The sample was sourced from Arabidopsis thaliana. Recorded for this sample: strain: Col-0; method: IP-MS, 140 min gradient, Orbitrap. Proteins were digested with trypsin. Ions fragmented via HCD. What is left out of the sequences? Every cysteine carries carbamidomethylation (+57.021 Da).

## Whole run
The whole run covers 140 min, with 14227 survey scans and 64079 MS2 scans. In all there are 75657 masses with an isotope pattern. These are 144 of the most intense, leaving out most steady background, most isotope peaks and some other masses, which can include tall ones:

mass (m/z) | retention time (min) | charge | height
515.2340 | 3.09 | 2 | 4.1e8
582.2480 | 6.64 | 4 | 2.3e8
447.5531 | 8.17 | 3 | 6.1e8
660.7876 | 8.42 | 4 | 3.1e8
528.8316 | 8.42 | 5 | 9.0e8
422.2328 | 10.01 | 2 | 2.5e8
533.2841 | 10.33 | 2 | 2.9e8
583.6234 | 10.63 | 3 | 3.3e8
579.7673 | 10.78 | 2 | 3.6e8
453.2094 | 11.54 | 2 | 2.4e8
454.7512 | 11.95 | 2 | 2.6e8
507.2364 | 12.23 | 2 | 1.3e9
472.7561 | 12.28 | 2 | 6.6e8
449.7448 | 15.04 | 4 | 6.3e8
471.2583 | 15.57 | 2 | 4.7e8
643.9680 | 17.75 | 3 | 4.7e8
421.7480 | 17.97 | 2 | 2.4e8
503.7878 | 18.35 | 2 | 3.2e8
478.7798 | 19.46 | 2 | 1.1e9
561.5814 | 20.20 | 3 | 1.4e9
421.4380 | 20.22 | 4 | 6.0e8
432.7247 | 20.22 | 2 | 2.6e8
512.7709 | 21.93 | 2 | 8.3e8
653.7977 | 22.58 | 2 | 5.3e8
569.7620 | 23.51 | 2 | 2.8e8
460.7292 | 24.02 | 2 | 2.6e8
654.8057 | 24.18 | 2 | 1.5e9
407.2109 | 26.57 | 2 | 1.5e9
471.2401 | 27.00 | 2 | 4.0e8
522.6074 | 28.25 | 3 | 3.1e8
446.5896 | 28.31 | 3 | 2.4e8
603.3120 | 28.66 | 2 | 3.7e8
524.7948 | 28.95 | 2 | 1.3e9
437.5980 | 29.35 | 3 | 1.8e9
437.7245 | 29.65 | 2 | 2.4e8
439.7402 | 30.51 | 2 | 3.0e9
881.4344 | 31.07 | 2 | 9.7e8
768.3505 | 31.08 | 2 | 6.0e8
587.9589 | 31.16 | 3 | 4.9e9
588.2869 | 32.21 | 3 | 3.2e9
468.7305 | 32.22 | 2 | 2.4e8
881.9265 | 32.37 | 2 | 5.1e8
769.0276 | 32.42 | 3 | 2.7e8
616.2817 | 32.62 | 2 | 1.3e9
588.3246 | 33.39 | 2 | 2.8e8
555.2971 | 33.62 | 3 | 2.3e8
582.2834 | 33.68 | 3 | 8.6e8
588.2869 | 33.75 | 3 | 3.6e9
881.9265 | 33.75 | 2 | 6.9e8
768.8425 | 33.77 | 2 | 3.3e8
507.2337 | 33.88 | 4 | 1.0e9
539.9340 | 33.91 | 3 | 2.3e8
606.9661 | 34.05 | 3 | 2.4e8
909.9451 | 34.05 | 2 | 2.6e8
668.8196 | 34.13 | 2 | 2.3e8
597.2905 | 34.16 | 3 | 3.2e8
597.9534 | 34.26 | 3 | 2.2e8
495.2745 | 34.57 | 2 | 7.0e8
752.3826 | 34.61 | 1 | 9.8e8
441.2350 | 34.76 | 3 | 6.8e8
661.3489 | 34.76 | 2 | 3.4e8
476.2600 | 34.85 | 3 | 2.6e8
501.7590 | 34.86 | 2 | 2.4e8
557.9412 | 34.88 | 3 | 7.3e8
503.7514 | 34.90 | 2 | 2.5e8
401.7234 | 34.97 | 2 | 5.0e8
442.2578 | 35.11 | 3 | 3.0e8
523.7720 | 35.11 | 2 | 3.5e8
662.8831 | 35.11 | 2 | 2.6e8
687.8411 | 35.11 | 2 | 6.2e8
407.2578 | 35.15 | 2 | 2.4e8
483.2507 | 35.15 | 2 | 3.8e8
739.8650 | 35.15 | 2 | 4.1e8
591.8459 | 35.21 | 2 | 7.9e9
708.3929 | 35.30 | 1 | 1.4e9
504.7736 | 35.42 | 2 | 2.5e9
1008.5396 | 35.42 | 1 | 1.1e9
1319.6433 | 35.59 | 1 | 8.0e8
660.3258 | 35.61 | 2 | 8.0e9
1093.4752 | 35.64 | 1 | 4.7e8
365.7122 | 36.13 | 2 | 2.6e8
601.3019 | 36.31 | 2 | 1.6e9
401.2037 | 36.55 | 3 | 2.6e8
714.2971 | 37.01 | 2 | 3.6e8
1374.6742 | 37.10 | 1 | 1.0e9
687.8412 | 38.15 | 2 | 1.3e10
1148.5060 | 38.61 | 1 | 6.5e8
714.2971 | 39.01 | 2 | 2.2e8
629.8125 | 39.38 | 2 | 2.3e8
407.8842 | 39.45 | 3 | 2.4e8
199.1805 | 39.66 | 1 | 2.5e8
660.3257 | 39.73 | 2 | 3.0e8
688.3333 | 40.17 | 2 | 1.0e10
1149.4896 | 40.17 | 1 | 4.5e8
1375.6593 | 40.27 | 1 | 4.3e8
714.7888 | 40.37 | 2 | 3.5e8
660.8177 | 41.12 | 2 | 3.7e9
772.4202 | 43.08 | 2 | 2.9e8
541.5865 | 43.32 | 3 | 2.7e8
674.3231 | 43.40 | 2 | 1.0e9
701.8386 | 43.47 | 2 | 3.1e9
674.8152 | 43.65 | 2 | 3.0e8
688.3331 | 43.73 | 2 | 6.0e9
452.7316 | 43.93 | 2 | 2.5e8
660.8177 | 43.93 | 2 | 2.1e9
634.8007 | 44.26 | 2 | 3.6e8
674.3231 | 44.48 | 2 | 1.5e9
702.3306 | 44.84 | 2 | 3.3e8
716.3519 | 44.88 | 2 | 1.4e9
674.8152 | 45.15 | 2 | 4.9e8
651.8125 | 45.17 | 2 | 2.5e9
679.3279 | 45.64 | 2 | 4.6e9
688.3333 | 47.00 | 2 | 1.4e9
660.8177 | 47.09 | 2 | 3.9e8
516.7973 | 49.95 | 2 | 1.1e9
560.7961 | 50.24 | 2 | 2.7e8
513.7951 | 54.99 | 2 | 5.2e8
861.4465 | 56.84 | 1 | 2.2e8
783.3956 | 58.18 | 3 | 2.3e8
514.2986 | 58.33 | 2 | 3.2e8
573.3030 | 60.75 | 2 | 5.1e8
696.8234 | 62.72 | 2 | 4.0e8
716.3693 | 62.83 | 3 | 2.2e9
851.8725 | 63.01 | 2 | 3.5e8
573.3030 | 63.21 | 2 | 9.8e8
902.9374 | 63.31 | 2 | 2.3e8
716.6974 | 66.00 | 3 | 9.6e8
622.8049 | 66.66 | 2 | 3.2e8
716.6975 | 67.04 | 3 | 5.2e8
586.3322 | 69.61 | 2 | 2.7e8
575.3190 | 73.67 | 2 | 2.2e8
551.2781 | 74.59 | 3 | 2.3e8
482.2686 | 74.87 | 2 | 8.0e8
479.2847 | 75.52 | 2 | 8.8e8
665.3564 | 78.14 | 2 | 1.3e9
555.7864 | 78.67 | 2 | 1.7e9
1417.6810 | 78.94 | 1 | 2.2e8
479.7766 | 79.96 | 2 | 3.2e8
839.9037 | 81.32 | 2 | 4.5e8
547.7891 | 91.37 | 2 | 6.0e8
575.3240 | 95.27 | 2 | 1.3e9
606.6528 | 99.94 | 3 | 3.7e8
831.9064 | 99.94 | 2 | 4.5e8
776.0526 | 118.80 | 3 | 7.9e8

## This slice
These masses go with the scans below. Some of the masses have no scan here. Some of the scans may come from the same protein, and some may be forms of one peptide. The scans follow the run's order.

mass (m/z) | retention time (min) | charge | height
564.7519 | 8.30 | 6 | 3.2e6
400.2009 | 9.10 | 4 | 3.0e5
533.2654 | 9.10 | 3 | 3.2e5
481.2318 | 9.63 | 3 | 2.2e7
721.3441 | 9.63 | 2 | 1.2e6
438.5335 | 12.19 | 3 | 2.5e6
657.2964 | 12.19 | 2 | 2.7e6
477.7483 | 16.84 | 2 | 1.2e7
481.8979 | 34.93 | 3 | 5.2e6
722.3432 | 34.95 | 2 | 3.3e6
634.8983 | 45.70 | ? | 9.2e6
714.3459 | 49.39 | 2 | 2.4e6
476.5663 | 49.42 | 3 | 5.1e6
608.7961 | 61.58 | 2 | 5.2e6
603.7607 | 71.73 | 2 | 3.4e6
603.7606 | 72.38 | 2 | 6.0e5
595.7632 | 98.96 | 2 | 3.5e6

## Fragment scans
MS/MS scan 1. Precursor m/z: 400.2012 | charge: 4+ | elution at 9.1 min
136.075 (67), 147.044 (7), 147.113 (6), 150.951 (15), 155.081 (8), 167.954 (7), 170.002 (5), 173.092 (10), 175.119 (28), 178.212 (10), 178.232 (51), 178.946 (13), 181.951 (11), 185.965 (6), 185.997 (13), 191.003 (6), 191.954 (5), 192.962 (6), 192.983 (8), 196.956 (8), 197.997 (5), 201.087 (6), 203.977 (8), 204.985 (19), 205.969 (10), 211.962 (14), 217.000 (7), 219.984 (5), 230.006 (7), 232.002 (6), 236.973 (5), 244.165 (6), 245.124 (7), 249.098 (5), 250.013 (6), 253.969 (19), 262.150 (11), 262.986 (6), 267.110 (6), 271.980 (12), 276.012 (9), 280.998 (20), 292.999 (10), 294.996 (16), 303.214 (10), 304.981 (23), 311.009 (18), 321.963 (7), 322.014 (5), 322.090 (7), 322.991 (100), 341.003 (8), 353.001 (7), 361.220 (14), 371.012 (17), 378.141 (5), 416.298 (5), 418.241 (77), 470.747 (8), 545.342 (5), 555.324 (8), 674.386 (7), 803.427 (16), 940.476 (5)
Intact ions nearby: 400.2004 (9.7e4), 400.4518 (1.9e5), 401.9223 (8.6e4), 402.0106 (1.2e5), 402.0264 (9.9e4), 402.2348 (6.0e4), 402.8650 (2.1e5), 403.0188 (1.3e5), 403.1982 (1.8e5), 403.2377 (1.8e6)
Likeliest peptide: KAEAEEHEEELKR
Conf.: 90%
Source protein: Nucleolar complex-associated protein 2 (NOC2, Q9ZPV5)
Interpreted peaks: [(175.119, "y1"), (803.427, "y6"), (303.214, "y2"), (470.747, "y7^2"), (674.386, "y5"), (416.298, "y3"), (940.476, "y7"), (545.342, "y4")]

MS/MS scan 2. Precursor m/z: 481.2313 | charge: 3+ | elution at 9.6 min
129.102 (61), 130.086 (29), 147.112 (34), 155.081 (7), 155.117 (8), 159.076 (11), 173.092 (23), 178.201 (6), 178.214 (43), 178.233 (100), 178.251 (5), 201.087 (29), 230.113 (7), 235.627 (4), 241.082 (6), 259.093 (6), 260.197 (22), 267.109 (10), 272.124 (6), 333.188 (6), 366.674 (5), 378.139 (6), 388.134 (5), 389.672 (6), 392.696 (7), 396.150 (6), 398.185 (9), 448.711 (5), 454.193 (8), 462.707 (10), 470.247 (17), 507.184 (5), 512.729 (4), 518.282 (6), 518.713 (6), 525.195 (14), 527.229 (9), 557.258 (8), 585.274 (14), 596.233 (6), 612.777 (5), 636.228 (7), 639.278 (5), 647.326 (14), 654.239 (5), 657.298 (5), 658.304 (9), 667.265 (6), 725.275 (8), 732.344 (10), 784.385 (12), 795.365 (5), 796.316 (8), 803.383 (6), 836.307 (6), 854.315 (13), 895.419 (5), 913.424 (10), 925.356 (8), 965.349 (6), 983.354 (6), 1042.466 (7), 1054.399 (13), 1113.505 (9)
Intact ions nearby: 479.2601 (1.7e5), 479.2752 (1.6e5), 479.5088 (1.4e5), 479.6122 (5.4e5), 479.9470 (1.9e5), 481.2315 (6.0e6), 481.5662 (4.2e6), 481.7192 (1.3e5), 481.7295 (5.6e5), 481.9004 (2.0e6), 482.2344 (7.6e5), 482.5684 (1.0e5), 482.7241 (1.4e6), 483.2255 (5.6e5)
Compared with scan 1, this peptide measures about 156.10 Da lighter. Moved by the same mass: that scan's y2 to 147.112 (y1 here), y3 to 260.197 (y2 here), y5 to 518.282 (y4 here), y6 to 647.326 (y5 here), y7 to 784.385 (y6 here).
Likeliest peptide: KAEAEEHEEELK
Conf.: 99%
Source protein: Nucleolar complex-associated protein 2 (NOC2, Q9ZPV5)
Interpreted peaks: [(129.102, "y1-H2O"), (147.112, "y1"), (130.086, "y1-NH3"), (260.197, "y2"), (647.326, "y5"), (525.195, "int EEHE"), (784.385, "y6"), (462.707, "b8^2"), (913.424, "y7"), (658.304, "b6"), (527.229, "b9^2"), (1113.505, "y9"), (398.185, "b7^2"), (557.258, "y9^2"), (454.193, "b8-NH3^2"), (1042.466, "y8"), (392.696, "y6^2"), (518.713, "b9-NH3^2"), (378.139, "int EEH-H2O"), (389.672, "b7-NH3^2"), (518.282, "y4"), (272.124, "int AEA"), (396.150, "int EEH"), (657.298, "y11^2"), (388.134, "int EEE"), (795.365, "b7"), (612.777, "y10-H2O^2"), (895.419, "y7-H2O"), (512.729, "y8-H2O^2")]

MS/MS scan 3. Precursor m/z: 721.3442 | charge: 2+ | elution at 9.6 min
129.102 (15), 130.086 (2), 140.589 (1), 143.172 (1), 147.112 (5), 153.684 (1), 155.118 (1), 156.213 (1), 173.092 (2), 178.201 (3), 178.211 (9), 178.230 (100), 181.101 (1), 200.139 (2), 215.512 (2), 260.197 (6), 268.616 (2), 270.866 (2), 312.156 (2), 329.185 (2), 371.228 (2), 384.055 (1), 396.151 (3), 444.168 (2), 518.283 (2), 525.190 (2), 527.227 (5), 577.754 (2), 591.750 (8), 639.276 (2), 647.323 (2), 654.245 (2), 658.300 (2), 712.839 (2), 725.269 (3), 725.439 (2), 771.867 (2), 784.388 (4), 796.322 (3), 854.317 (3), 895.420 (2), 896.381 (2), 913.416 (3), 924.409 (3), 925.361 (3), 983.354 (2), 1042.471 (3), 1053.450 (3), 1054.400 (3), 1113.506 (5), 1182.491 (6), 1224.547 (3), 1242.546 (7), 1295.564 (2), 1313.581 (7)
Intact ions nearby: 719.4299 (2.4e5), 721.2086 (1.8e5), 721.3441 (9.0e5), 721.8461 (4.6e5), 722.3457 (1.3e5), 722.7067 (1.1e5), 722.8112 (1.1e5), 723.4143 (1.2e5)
The same neutral mass as scan 2, in a different charge state and at about the same time. The peaks in common include scan 2's y1, y2, y4, y5, y6, y7, y8 and y9.
Likeliest peptide: KAEAEEHEEELK
Conf.: 99%
Source protein: Nucleolar complex-associated protein 2 (NOC2, Q9ZPV5)
Interpreted peaks: [(129.102, "y1-H2O"), (591.750, "b10^2"), (1242.546, "y10"), (1313.581, "y11"), (1182.491, "b10"), (260.197, "y2"), (147.112, "y1"), (1113.506, "y9"), (527.227, "b9^2"), (784.388, "y6"), (924.409, "b8"), (1053.450, "b9"), (1042.471, "y8"), (913.416, "y7"), (396.151, "int EEH"), (1224.547, "y10-H2O"), (658.300, "b6"), (329.185, "b3"), (525.190, "int EEHE"), (130.086, "y1-NH3"), (895.420, "y7-H2O"), (712.839, "precursor-NH3^2"), (639.276, "b11-H2O^2"), (371.228, "y3-H2O"), (1295.564, "b11"), (200.139, "b2"), (518.283, "y4"), (647.323, "y5"), (312.156, "b3-NH3")]

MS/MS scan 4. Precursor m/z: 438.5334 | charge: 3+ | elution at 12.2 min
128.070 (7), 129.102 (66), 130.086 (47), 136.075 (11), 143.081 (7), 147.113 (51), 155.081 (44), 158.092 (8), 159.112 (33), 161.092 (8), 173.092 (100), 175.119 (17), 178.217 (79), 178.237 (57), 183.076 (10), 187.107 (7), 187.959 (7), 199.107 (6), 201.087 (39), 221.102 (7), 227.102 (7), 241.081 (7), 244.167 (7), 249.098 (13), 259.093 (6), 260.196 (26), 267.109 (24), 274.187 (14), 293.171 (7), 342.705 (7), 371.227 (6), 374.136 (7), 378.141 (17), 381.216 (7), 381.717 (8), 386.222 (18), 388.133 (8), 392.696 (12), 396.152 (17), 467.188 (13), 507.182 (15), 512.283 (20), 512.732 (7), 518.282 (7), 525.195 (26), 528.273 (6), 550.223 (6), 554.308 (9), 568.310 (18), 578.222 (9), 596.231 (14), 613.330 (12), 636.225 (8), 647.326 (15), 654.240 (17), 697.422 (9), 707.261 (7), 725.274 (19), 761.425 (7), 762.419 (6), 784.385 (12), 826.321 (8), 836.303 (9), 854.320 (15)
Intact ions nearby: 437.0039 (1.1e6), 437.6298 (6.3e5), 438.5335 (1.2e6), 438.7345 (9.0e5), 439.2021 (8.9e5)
Against scan 2, the neutral mass is about 128.09 Da lighter. Shared peaks include that scan's y1, y2, y4, y5, y6 and y6^2.
Likeliest peptide: AEAEEHEEELK
Conf.: 99%
Source protein: Nucleolar complex-associated protein 2 (NOC2, Q9ZPV5)
Interpreted peaks: [(173.092, "a2"), (129.102, "y1-H2O"), (147.113, "y1"), (130.086, "y1-NH3"), (201.087, "b2"), (260.196, "y2"), (525.195, "int EEHE"), (378.141, "int EEH-H2O"), (396.152, "int EEH"), (647.326, "y5"), (467.188, "int AEEH"), (392.696, "y6^2"), (784.385, "y6"), (183.076, "b2-H2O"), (388.133, "int EEE"), (512.732, "y8-H2O^2"), (518.282, "y4"), (371.227, "y3-H2O")]

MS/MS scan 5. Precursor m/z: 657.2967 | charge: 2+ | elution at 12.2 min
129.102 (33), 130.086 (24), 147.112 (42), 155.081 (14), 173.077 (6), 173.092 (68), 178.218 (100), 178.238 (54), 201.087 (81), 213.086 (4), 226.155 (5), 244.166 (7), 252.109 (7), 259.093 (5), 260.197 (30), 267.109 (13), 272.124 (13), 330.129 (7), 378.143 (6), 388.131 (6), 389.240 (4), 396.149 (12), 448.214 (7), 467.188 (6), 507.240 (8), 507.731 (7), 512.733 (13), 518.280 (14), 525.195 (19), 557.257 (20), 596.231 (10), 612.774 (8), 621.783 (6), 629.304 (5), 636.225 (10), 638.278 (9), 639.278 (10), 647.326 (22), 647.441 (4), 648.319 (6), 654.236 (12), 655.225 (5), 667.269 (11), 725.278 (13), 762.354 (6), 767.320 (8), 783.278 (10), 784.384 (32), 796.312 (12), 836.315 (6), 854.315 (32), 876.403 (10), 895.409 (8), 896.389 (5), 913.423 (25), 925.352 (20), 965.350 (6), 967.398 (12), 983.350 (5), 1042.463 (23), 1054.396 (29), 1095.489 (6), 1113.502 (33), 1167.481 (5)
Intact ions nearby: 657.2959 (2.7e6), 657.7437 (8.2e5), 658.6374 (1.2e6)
The same neutral mass as scan 4, in a different charge state and at about the same time. Shared peaks include that scan's b2, y1, y2, y4, y5 and y6.
Likeliest peptide: AEAEEHEEELK
Conf.: 99%
Source protein: Nucleolar complex-associated protein 2 (NOC2, Q9ZPV5)
Interpreted peaks: [(201.087, "b2"), (173.092, "a2"), (147.112, "y1"), (129.102, "y1-H2O"), (1113.502, "y9"), (784.384, "y6"), (260.197, "y2"), (1054.396, "b9"), (913.423, "y7"), (130.086, "y1-NH3"), (1042.463, "y8"), (647.326, "y5"), (925.352, "b8"), (557.257, "y9^2"), (525.195, "int EEHE"), (518.280, "y4"), (272.124, "b3"), (512.733, "y8-H2O^2"), (267.109, "int EH"), (396.149, "int EEH"), (796.312, "b7"), (667.269, "b6"), (612.774, "y10-H2O^2"), (895.409, "y7-H2O"), (330.129, "int EAE"), (448.214, "y7-H2O^2"), (378.143, "int EEH-H2O"), (621.783, "y10^2"), (467.188, "int AEEH"), (1095.489, "y9-H2O"), (259.093, "int EE"), (1167.481, "b10"), (389.240, "y3")]

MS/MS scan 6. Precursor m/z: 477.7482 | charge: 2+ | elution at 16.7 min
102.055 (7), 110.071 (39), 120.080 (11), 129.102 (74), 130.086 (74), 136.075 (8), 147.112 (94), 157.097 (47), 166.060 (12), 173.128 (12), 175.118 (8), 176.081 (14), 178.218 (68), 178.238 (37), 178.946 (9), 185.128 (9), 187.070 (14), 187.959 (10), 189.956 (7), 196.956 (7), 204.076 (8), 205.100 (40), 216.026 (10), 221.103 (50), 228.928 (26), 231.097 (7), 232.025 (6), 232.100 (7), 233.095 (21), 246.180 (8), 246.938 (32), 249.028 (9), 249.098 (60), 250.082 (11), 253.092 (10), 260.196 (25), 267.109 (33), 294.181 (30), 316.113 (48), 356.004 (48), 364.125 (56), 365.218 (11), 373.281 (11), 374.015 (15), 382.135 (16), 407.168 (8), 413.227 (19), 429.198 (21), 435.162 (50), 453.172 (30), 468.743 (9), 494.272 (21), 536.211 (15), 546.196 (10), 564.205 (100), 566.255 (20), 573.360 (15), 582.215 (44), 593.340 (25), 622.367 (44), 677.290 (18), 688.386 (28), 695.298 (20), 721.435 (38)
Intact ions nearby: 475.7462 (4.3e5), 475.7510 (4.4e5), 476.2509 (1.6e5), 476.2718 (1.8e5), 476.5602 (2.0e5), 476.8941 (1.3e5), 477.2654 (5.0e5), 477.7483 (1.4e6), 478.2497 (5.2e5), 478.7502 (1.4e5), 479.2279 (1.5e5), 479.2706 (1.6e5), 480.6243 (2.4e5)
Likeliest peptide: EHDAELLK
Conf.: 99%
Source protein: Nucleolar complex-associated protein 2 (NOC2, Q9ZPV5)
Interpreted peaks: [(564.205, "b5-H2O"), (147.112, "y1"), (129.102, "y1-H2O"), (130.086, "y1-NH3"), (249.098, "b2-H2O"), (364.125, "b3-H2O"), (435.162, "b4-H2O"), (316.113, "int DAE"), (582.215, "b5"), (110.071, "imm(H)"), (267.109, "b2"), (453.172, "b4"), (688.386, "y6"), (260.196, "y2"), (429.198, "int DAEL"), (695.298, "b6"), (413.227, "y7^2"), (677.290, "b6-H2O"), (382.135, "b3"), (573.360, "y5"), (187.070, "int DA"), (373.281, "y3"), (253.092, "int HD"), (468.743, "precursor-H2O^2"), (102.055, "a1")]

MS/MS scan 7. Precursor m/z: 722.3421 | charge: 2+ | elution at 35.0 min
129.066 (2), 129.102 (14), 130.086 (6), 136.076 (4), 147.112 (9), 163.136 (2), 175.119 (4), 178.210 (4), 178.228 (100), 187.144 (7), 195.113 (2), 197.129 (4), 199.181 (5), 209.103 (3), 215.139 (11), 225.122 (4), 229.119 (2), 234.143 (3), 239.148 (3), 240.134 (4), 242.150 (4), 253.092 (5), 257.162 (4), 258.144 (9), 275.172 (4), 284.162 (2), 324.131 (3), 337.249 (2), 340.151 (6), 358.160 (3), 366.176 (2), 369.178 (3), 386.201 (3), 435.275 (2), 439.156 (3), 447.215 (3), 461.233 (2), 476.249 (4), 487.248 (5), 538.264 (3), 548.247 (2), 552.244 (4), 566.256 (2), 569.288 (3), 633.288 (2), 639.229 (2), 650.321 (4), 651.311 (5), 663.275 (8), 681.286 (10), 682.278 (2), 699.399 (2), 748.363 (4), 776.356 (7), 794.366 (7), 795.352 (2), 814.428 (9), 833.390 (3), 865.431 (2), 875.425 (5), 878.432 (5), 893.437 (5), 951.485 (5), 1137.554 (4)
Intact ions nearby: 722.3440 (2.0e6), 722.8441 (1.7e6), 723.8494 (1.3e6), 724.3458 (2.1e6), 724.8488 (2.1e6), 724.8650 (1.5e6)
Likeliest peptide: EIDAHDIVM(ox)EQK
Conf.: 99%
Source protein: Nucleolar complex-associated protein 2 (NOC2, Q9ZPV5)
Interpreted peaks: [(129.102, "y1-H2O"), (215.139, "a2"), (681.286, "b6"), (814.428, "y7-CH4SO"), (147.112, "y1"), (258.144, "y2-NH3"), (663.275, "b6-H2O"), (794.366, "b7"), (776.356, "b7-H2O"), (130.086, "y1-NH3"), (340.151, "b3-H2O"), (951.485, "y8-CH4SO"), (875.425, "b8-H2O"), (878.432, "y7"), (893.437, "b8"), (487.248, "y4-CH4SO"), (225.122, "b2-H2O"), (650.321, "y5"), (257.162, "y2-H2O"), (1137.554, "y10-CH4SO"), (275.172, "y2"), (447.215, "b8^2"), (358.160, "b3"), (324.131, "int DAH"), (439.156, "int DAHD"), (386.201, "y3-H2O"), (538.264, "a5"), (699.399, "y6-CH4SO"), (566.256, "b5"), (633.288, "y5-NH3"), (548.247, "b5-H2O"), (366.176, "int HDI")]

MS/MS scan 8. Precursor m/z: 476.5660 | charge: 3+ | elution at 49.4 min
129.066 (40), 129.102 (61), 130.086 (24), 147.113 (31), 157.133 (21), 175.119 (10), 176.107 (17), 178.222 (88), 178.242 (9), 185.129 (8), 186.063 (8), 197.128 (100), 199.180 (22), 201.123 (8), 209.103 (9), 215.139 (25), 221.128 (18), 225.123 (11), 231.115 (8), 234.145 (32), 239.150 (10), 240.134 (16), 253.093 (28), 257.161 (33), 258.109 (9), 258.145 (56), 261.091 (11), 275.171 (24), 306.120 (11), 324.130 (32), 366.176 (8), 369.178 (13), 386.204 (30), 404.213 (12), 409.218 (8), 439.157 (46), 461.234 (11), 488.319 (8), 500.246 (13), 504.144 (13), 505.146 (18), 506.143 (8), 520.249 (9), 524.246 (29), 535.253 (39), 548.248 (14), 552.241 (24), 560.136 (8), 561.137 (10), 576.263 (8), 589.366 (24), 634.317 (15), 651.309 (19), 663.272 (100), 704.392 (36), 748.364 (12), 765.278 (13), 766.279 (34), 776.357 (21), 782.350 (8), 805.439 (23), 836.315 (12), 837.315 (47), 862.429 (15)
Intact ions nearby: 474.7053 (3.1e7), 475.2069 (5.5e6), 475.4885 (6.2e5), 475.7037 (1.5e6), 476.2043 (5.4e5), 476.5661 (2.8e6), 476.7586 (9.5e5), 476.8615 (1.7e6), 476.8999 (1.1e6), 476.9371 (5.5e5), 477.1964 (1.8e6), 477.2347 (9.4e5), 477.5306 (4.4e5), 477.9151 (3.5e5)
Compared with scan 7, the neutral mass is about 15.99 Da lighter. The peaks in common include scan 7's y1 and y2. Moved by the same mass: that scan's y5 to 634.317, y7 to 862.429.
Likeliest peptide: EIDAHDIVMEQK
Conf.: 99%
Source protein: Nucleolar complex-associated protein 2 (NOC2, Q9ZPV5)
Interpreted peaks: [(663.272, "b6-H2O"), (129.102, "y1-H2O"), (258.145, "y2-NH3"), (439.157, "int DAHD"), (535.253, "y4"), (257.161, "y2-H2O"), (324.130, "int DAH"), (147.113, "y1"), (386.204, "y3-H2O"), (215.139, "a2"), (130.086, "y1-NH3"), (275.171, "y2"), (776.357, "b7-H2O"), (634.317, "y5"), (862.429, "y7"), (548.248, "b5-H2O"), (500.246, "y8^2"), (404.213, "y3"), (225.123, "b2-H2O"), (366.176, "int HDI")]

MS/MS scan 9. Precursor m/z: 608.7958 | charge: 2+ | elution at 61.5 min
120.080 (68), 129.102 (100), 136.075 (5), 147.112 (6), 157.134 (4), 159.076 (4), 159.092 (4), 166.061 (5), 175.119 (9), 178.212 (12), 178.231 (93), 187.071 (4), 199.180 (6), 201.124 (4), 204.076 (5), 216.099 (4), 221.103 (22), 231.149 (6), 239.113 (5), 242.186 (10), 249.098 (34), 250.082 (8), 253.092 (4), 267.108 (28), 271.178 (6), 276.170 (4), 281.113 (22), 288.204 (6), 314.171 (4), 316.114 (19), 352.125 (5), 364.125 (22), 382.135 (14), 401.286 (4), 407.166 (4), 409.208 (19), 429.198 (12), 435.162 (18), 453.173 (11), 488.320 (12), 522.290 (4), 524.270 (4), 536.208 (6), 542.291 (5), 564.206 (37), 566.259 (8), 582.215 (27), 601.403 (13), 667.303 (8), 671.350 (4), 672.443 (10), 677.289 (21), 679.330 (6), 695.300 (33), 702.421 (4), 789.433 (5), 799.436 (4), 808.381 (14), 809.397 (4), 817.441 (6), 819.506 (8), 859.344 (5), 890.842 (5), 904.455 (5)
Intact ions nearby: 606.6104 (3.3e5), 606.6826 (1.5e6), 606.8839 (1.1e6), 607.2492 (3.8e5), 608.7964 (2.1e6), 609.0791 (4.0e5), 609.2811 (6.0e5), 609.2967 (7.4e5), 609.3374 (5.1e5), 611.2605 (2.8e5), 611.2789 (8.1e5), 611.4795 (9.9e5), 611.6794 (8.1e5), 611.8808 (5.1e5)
Against scan 6, the neutral mass is about 262.10 Da heavier. Shared peaks include that scan's b2, b3, b4, b5 and b6. Shifted by that mass: scan 6's y1 to 409.208 (y3 here), y2 to 522.290 (y4 here).
Likeliest peptide: EHDAELLKFD
Conf.: 99%
Source protein: Nucleolar complex-associated protein 2 (NOC2, Q9ZPV5)
Interpreted peaks: [(120.080, "imm(F)"), (564.206, "b5-H2O"), (249.098, "b2-H2O"), (695.300, "b6"), (267.108, "b2"), (582.215, "b5"), (364.125, "b3-H2O"), (281.113, "y2"), (677.289, "b6-H2O"), (316.114, "int DAE"), (409.208, "y3"), (435.162, "b4-H2O"), (382.135, "b3"), (808.381, "b7"), (429.198, "int DAEL"), (453.173, "b4"), (242.186, "int LK"), (667.303, "a6"), (817.441, "y7-H2O"), (239.113, "a2"), (253.092, "int HD"), (187.071, "int DA"), (314.171, "int AEL"), (159.076, "int DA-CO"), (522.290, "y4"), (276.170, "int KF")]

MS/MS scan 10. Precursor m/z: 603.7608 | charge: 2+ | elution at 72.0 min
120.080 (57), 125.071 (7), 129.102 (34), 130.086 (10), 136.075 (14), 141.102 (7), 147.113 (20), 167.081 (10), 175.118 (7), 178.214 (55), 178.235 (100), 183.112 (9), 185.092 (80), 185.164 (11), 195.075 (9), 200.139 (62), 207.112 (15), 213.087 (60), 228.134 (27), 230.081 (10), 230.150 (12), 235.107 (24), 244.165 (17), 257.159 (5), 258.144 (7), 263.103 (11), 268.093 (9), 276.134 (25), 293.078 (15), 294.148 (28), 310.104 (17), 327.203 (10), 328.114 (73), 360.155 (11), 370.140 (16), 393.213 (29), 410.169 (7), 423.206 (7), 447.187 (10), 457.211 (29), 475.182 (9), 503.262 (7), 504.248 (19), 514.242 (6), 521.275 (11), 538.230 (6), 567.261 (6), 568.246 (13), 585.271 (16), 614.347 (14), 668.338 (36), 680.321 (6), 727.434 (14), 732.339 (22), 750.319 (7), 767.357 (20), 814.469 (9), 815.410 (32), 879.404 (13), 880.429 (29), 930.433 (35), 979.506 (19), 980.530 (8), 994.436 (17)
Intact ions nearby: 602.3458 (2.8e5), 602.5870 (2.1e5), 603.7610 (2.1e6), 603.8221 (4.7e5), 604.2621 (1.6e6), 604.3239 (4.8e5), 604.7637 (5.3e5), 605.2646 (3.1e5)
Likeliest peptide: DPDFFQYM(ox)K
Conf.: 99%
Source protein: Nucleolar complex-associated protein 2 (NOC2, Q9ZPV5)
Interpreted peaks: [(185.092, "a2"), (328.114, "b3"), (213.087, "b2"), (120.080, "imm(F)"), (668.338, "y5-CH4SO"), (930.433, "y7-CH4SO"), (129.102, "y1-H2O"), (815.410, "y6-CH4SO"), (457.211, "y3"), (393.213, "y3-CH4SO"), (294.148, "y2"), (732.339, "y5"), (147.113, "y1"), (310.104, "b3-H2O"), (994.436, "y7"), (585.271, "y4"), (136.075, "imm(Y)"), (568.246, "y4-NH3"), (879.404, "y6"), (230.150, "y2-CH4SO"), (360.155, "int PDF"), (521.275, "y4-CH4SO"), (447.187, "a4"), (130.086, "y1-NH3"), (195.075, "b2-H2O"), (475.182, "b4"), (410.169, "int DFF"), (423.206, "int FFQ"), (538.230, "int DFFQ"), (567.261, "y4-H2O")]

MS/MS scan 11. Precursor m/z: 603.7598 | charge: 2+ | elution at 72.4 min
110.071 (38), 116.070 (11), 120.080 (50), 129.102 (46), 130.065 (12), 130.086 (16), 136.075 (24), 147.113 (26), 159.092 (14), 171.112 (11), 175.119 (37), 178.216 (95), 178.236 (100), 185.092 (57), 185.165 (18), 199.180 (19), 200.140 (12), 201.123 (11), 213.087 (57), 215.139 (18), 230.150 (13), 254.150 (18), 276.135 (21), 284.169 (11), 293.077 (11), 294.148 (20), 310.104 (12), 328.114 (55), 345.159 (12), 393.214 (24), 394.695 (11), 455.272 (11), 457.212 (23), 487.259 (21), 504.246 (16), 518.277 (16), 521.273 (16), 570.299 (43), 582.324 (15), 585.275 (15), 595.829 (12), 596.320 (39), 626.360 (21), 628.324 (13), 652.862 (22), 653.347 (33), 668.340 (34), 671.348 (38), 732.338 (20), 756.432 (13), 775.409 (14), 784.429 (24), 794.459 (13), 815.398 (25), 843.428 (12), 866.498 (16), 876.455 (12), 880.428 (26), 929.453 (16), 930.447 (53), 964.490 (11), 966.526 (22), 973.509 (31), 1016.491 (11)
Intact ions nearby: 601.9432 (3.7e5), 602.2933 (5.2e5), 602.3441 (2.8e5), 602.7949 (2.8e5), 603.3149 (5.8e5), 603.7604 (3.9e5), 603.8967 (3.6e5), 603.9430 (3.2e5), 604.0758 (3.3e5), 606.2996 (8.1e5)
The same precursor as scan 10 and at about the same time. Recurring here: scan 10's b2, b3, y1, y2, y3, y4 and y5.
Likeliest peptide: DPDFFQYM(ox)K
Conf.: 99%
Source protein: Nucleolar complex-associated protein 2 (NOC2, Q9ZPV5)
Interpreted peaks: [(213.087, "b2"), (185.092, "a2"), (328.114, "b3"), (120.080, "imm(F)"), (129.102, "y1-H2O"), (668.340, "y5-CH4SO"), (147.113, "y1"), (136.075, "imm(Y)"), (393.214, "y3-CH4SO"), (457.212, "y3"), (294.148, "y2"), (732.338, "y5"), (130.086, "y1-NH3"), (521.273, "y4-CH4SO"), (585.275, "y4"), (230.150, "y2-CH4SO"), (310.104, "b3-H2O")]

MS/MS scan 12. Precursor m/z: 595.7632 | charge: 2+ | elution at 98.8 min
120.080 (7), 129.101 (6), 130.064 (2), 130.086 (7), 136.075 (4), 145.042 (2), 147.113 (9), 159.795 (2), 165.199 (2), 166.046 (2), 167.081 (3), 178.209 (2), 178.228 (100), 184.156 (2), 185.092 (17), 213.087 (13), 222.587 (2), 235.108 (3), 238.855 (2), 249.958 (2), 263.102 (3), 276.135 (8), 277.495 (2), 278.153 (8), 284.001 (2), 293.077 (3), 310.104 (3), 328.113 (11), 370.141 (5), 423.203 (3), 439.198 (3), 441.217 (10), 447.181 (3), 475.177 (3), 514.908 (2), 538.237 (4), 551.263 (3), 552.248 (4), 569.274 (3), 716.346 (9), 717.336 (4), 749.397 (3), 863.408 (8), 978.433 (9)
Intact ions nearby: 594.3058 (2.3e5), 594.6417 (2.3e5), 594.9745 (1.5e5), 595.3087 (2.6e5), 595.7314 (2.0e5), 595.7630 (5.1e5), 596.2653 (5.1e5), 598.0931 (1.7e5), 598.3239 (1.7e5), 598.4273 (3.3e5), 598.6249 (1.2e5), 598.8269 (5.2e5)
Relative to scan 11, the neutral mass is about 15.99 Da lighter. Shared peaks include that scan's b2, b3 and y1. Shifted by that mass: scan 11's y2 to 278.153, y3 to 441.217, y4 to 569.274, y5 to 716.346.
Likeliest peptide: DPDFFQYMK
Conf.: 99%
Source protein: Nucleolar complex-associated protein 2 (NOC2, Q9ZPV5)
Interpreted peaks: [(185.092, "a2"), (213.087, "b2"), (328.113, "b3"), (441.217, "y3"), (978.433, "y7"), (147.113, "y1"), (716.346, "y5"), (863.408, "y6"), (278.153, "y2"), (276.135, "int FQ"), (130.086, "y1-NH3"), (120.080, "imm(F)"), (129.101, "y1-H2O"), (552.248, "y4-NH3"), (136.075, "imm(Y)"), (310.104, "b3-H2O"), (423.203, "y3-H2O"), (235.108, "int DF-CO"), (439.198, "int FQY"), (569.274, "y4"), (551.263, "y4-H2O"), (475.177, "b4"), (263.102, "int DF")]

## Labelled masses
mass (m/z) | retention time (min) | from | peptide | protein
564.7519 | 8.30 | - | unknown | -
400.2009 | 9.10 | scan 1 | KAEAEEHEEELKR | NOC2
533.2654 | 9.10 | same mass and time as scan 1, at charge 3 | KAEAEEHEEELKR | NOC2
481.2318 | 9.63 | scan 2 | KAEAEEHEEELK | NOC2
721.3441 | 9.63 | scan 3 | KAEAEEHEEELK | NOC2
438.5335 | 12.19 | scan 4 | AEAEEHEEELK | NOC2
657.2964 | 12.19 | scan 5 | AEAEEHEEELK | NOC2
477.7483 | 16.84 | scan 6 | EHDAELLK | NOC2
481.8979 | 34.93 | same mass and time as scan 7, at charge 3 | EIDAHDIVM(ox)EQK | NOC2
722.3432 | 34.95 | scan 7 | EIDAHDIVM(ox)EQK | NOC2
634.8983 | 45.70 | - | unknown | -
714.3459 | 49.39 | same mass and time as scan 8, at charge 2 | EIDAHDIVMEQK | NOC2
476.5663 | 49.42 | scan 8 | EIDAHDIVMEQK | NOC2
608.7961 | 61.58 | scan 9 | EHDAELLKFD | NOC2
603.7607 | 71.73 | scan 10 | DPDFFQYM(ox)K | NOC2
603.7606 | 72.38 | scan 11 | DPDFFQYM(ox)K | NOC2
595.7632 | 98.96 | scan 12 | DPDFFQYMK | NOC2

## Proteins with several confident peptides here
- Scans 1, 2, 3, 4, 5, 6, 7, 8, 9, 10, 11 and 12: 7 peptides of Nucleolar complex-associated protein 2 (NOC2, Q9ZPV5). These scans cover residues 29-40, 53-65 and 70-88 of its 764 residues.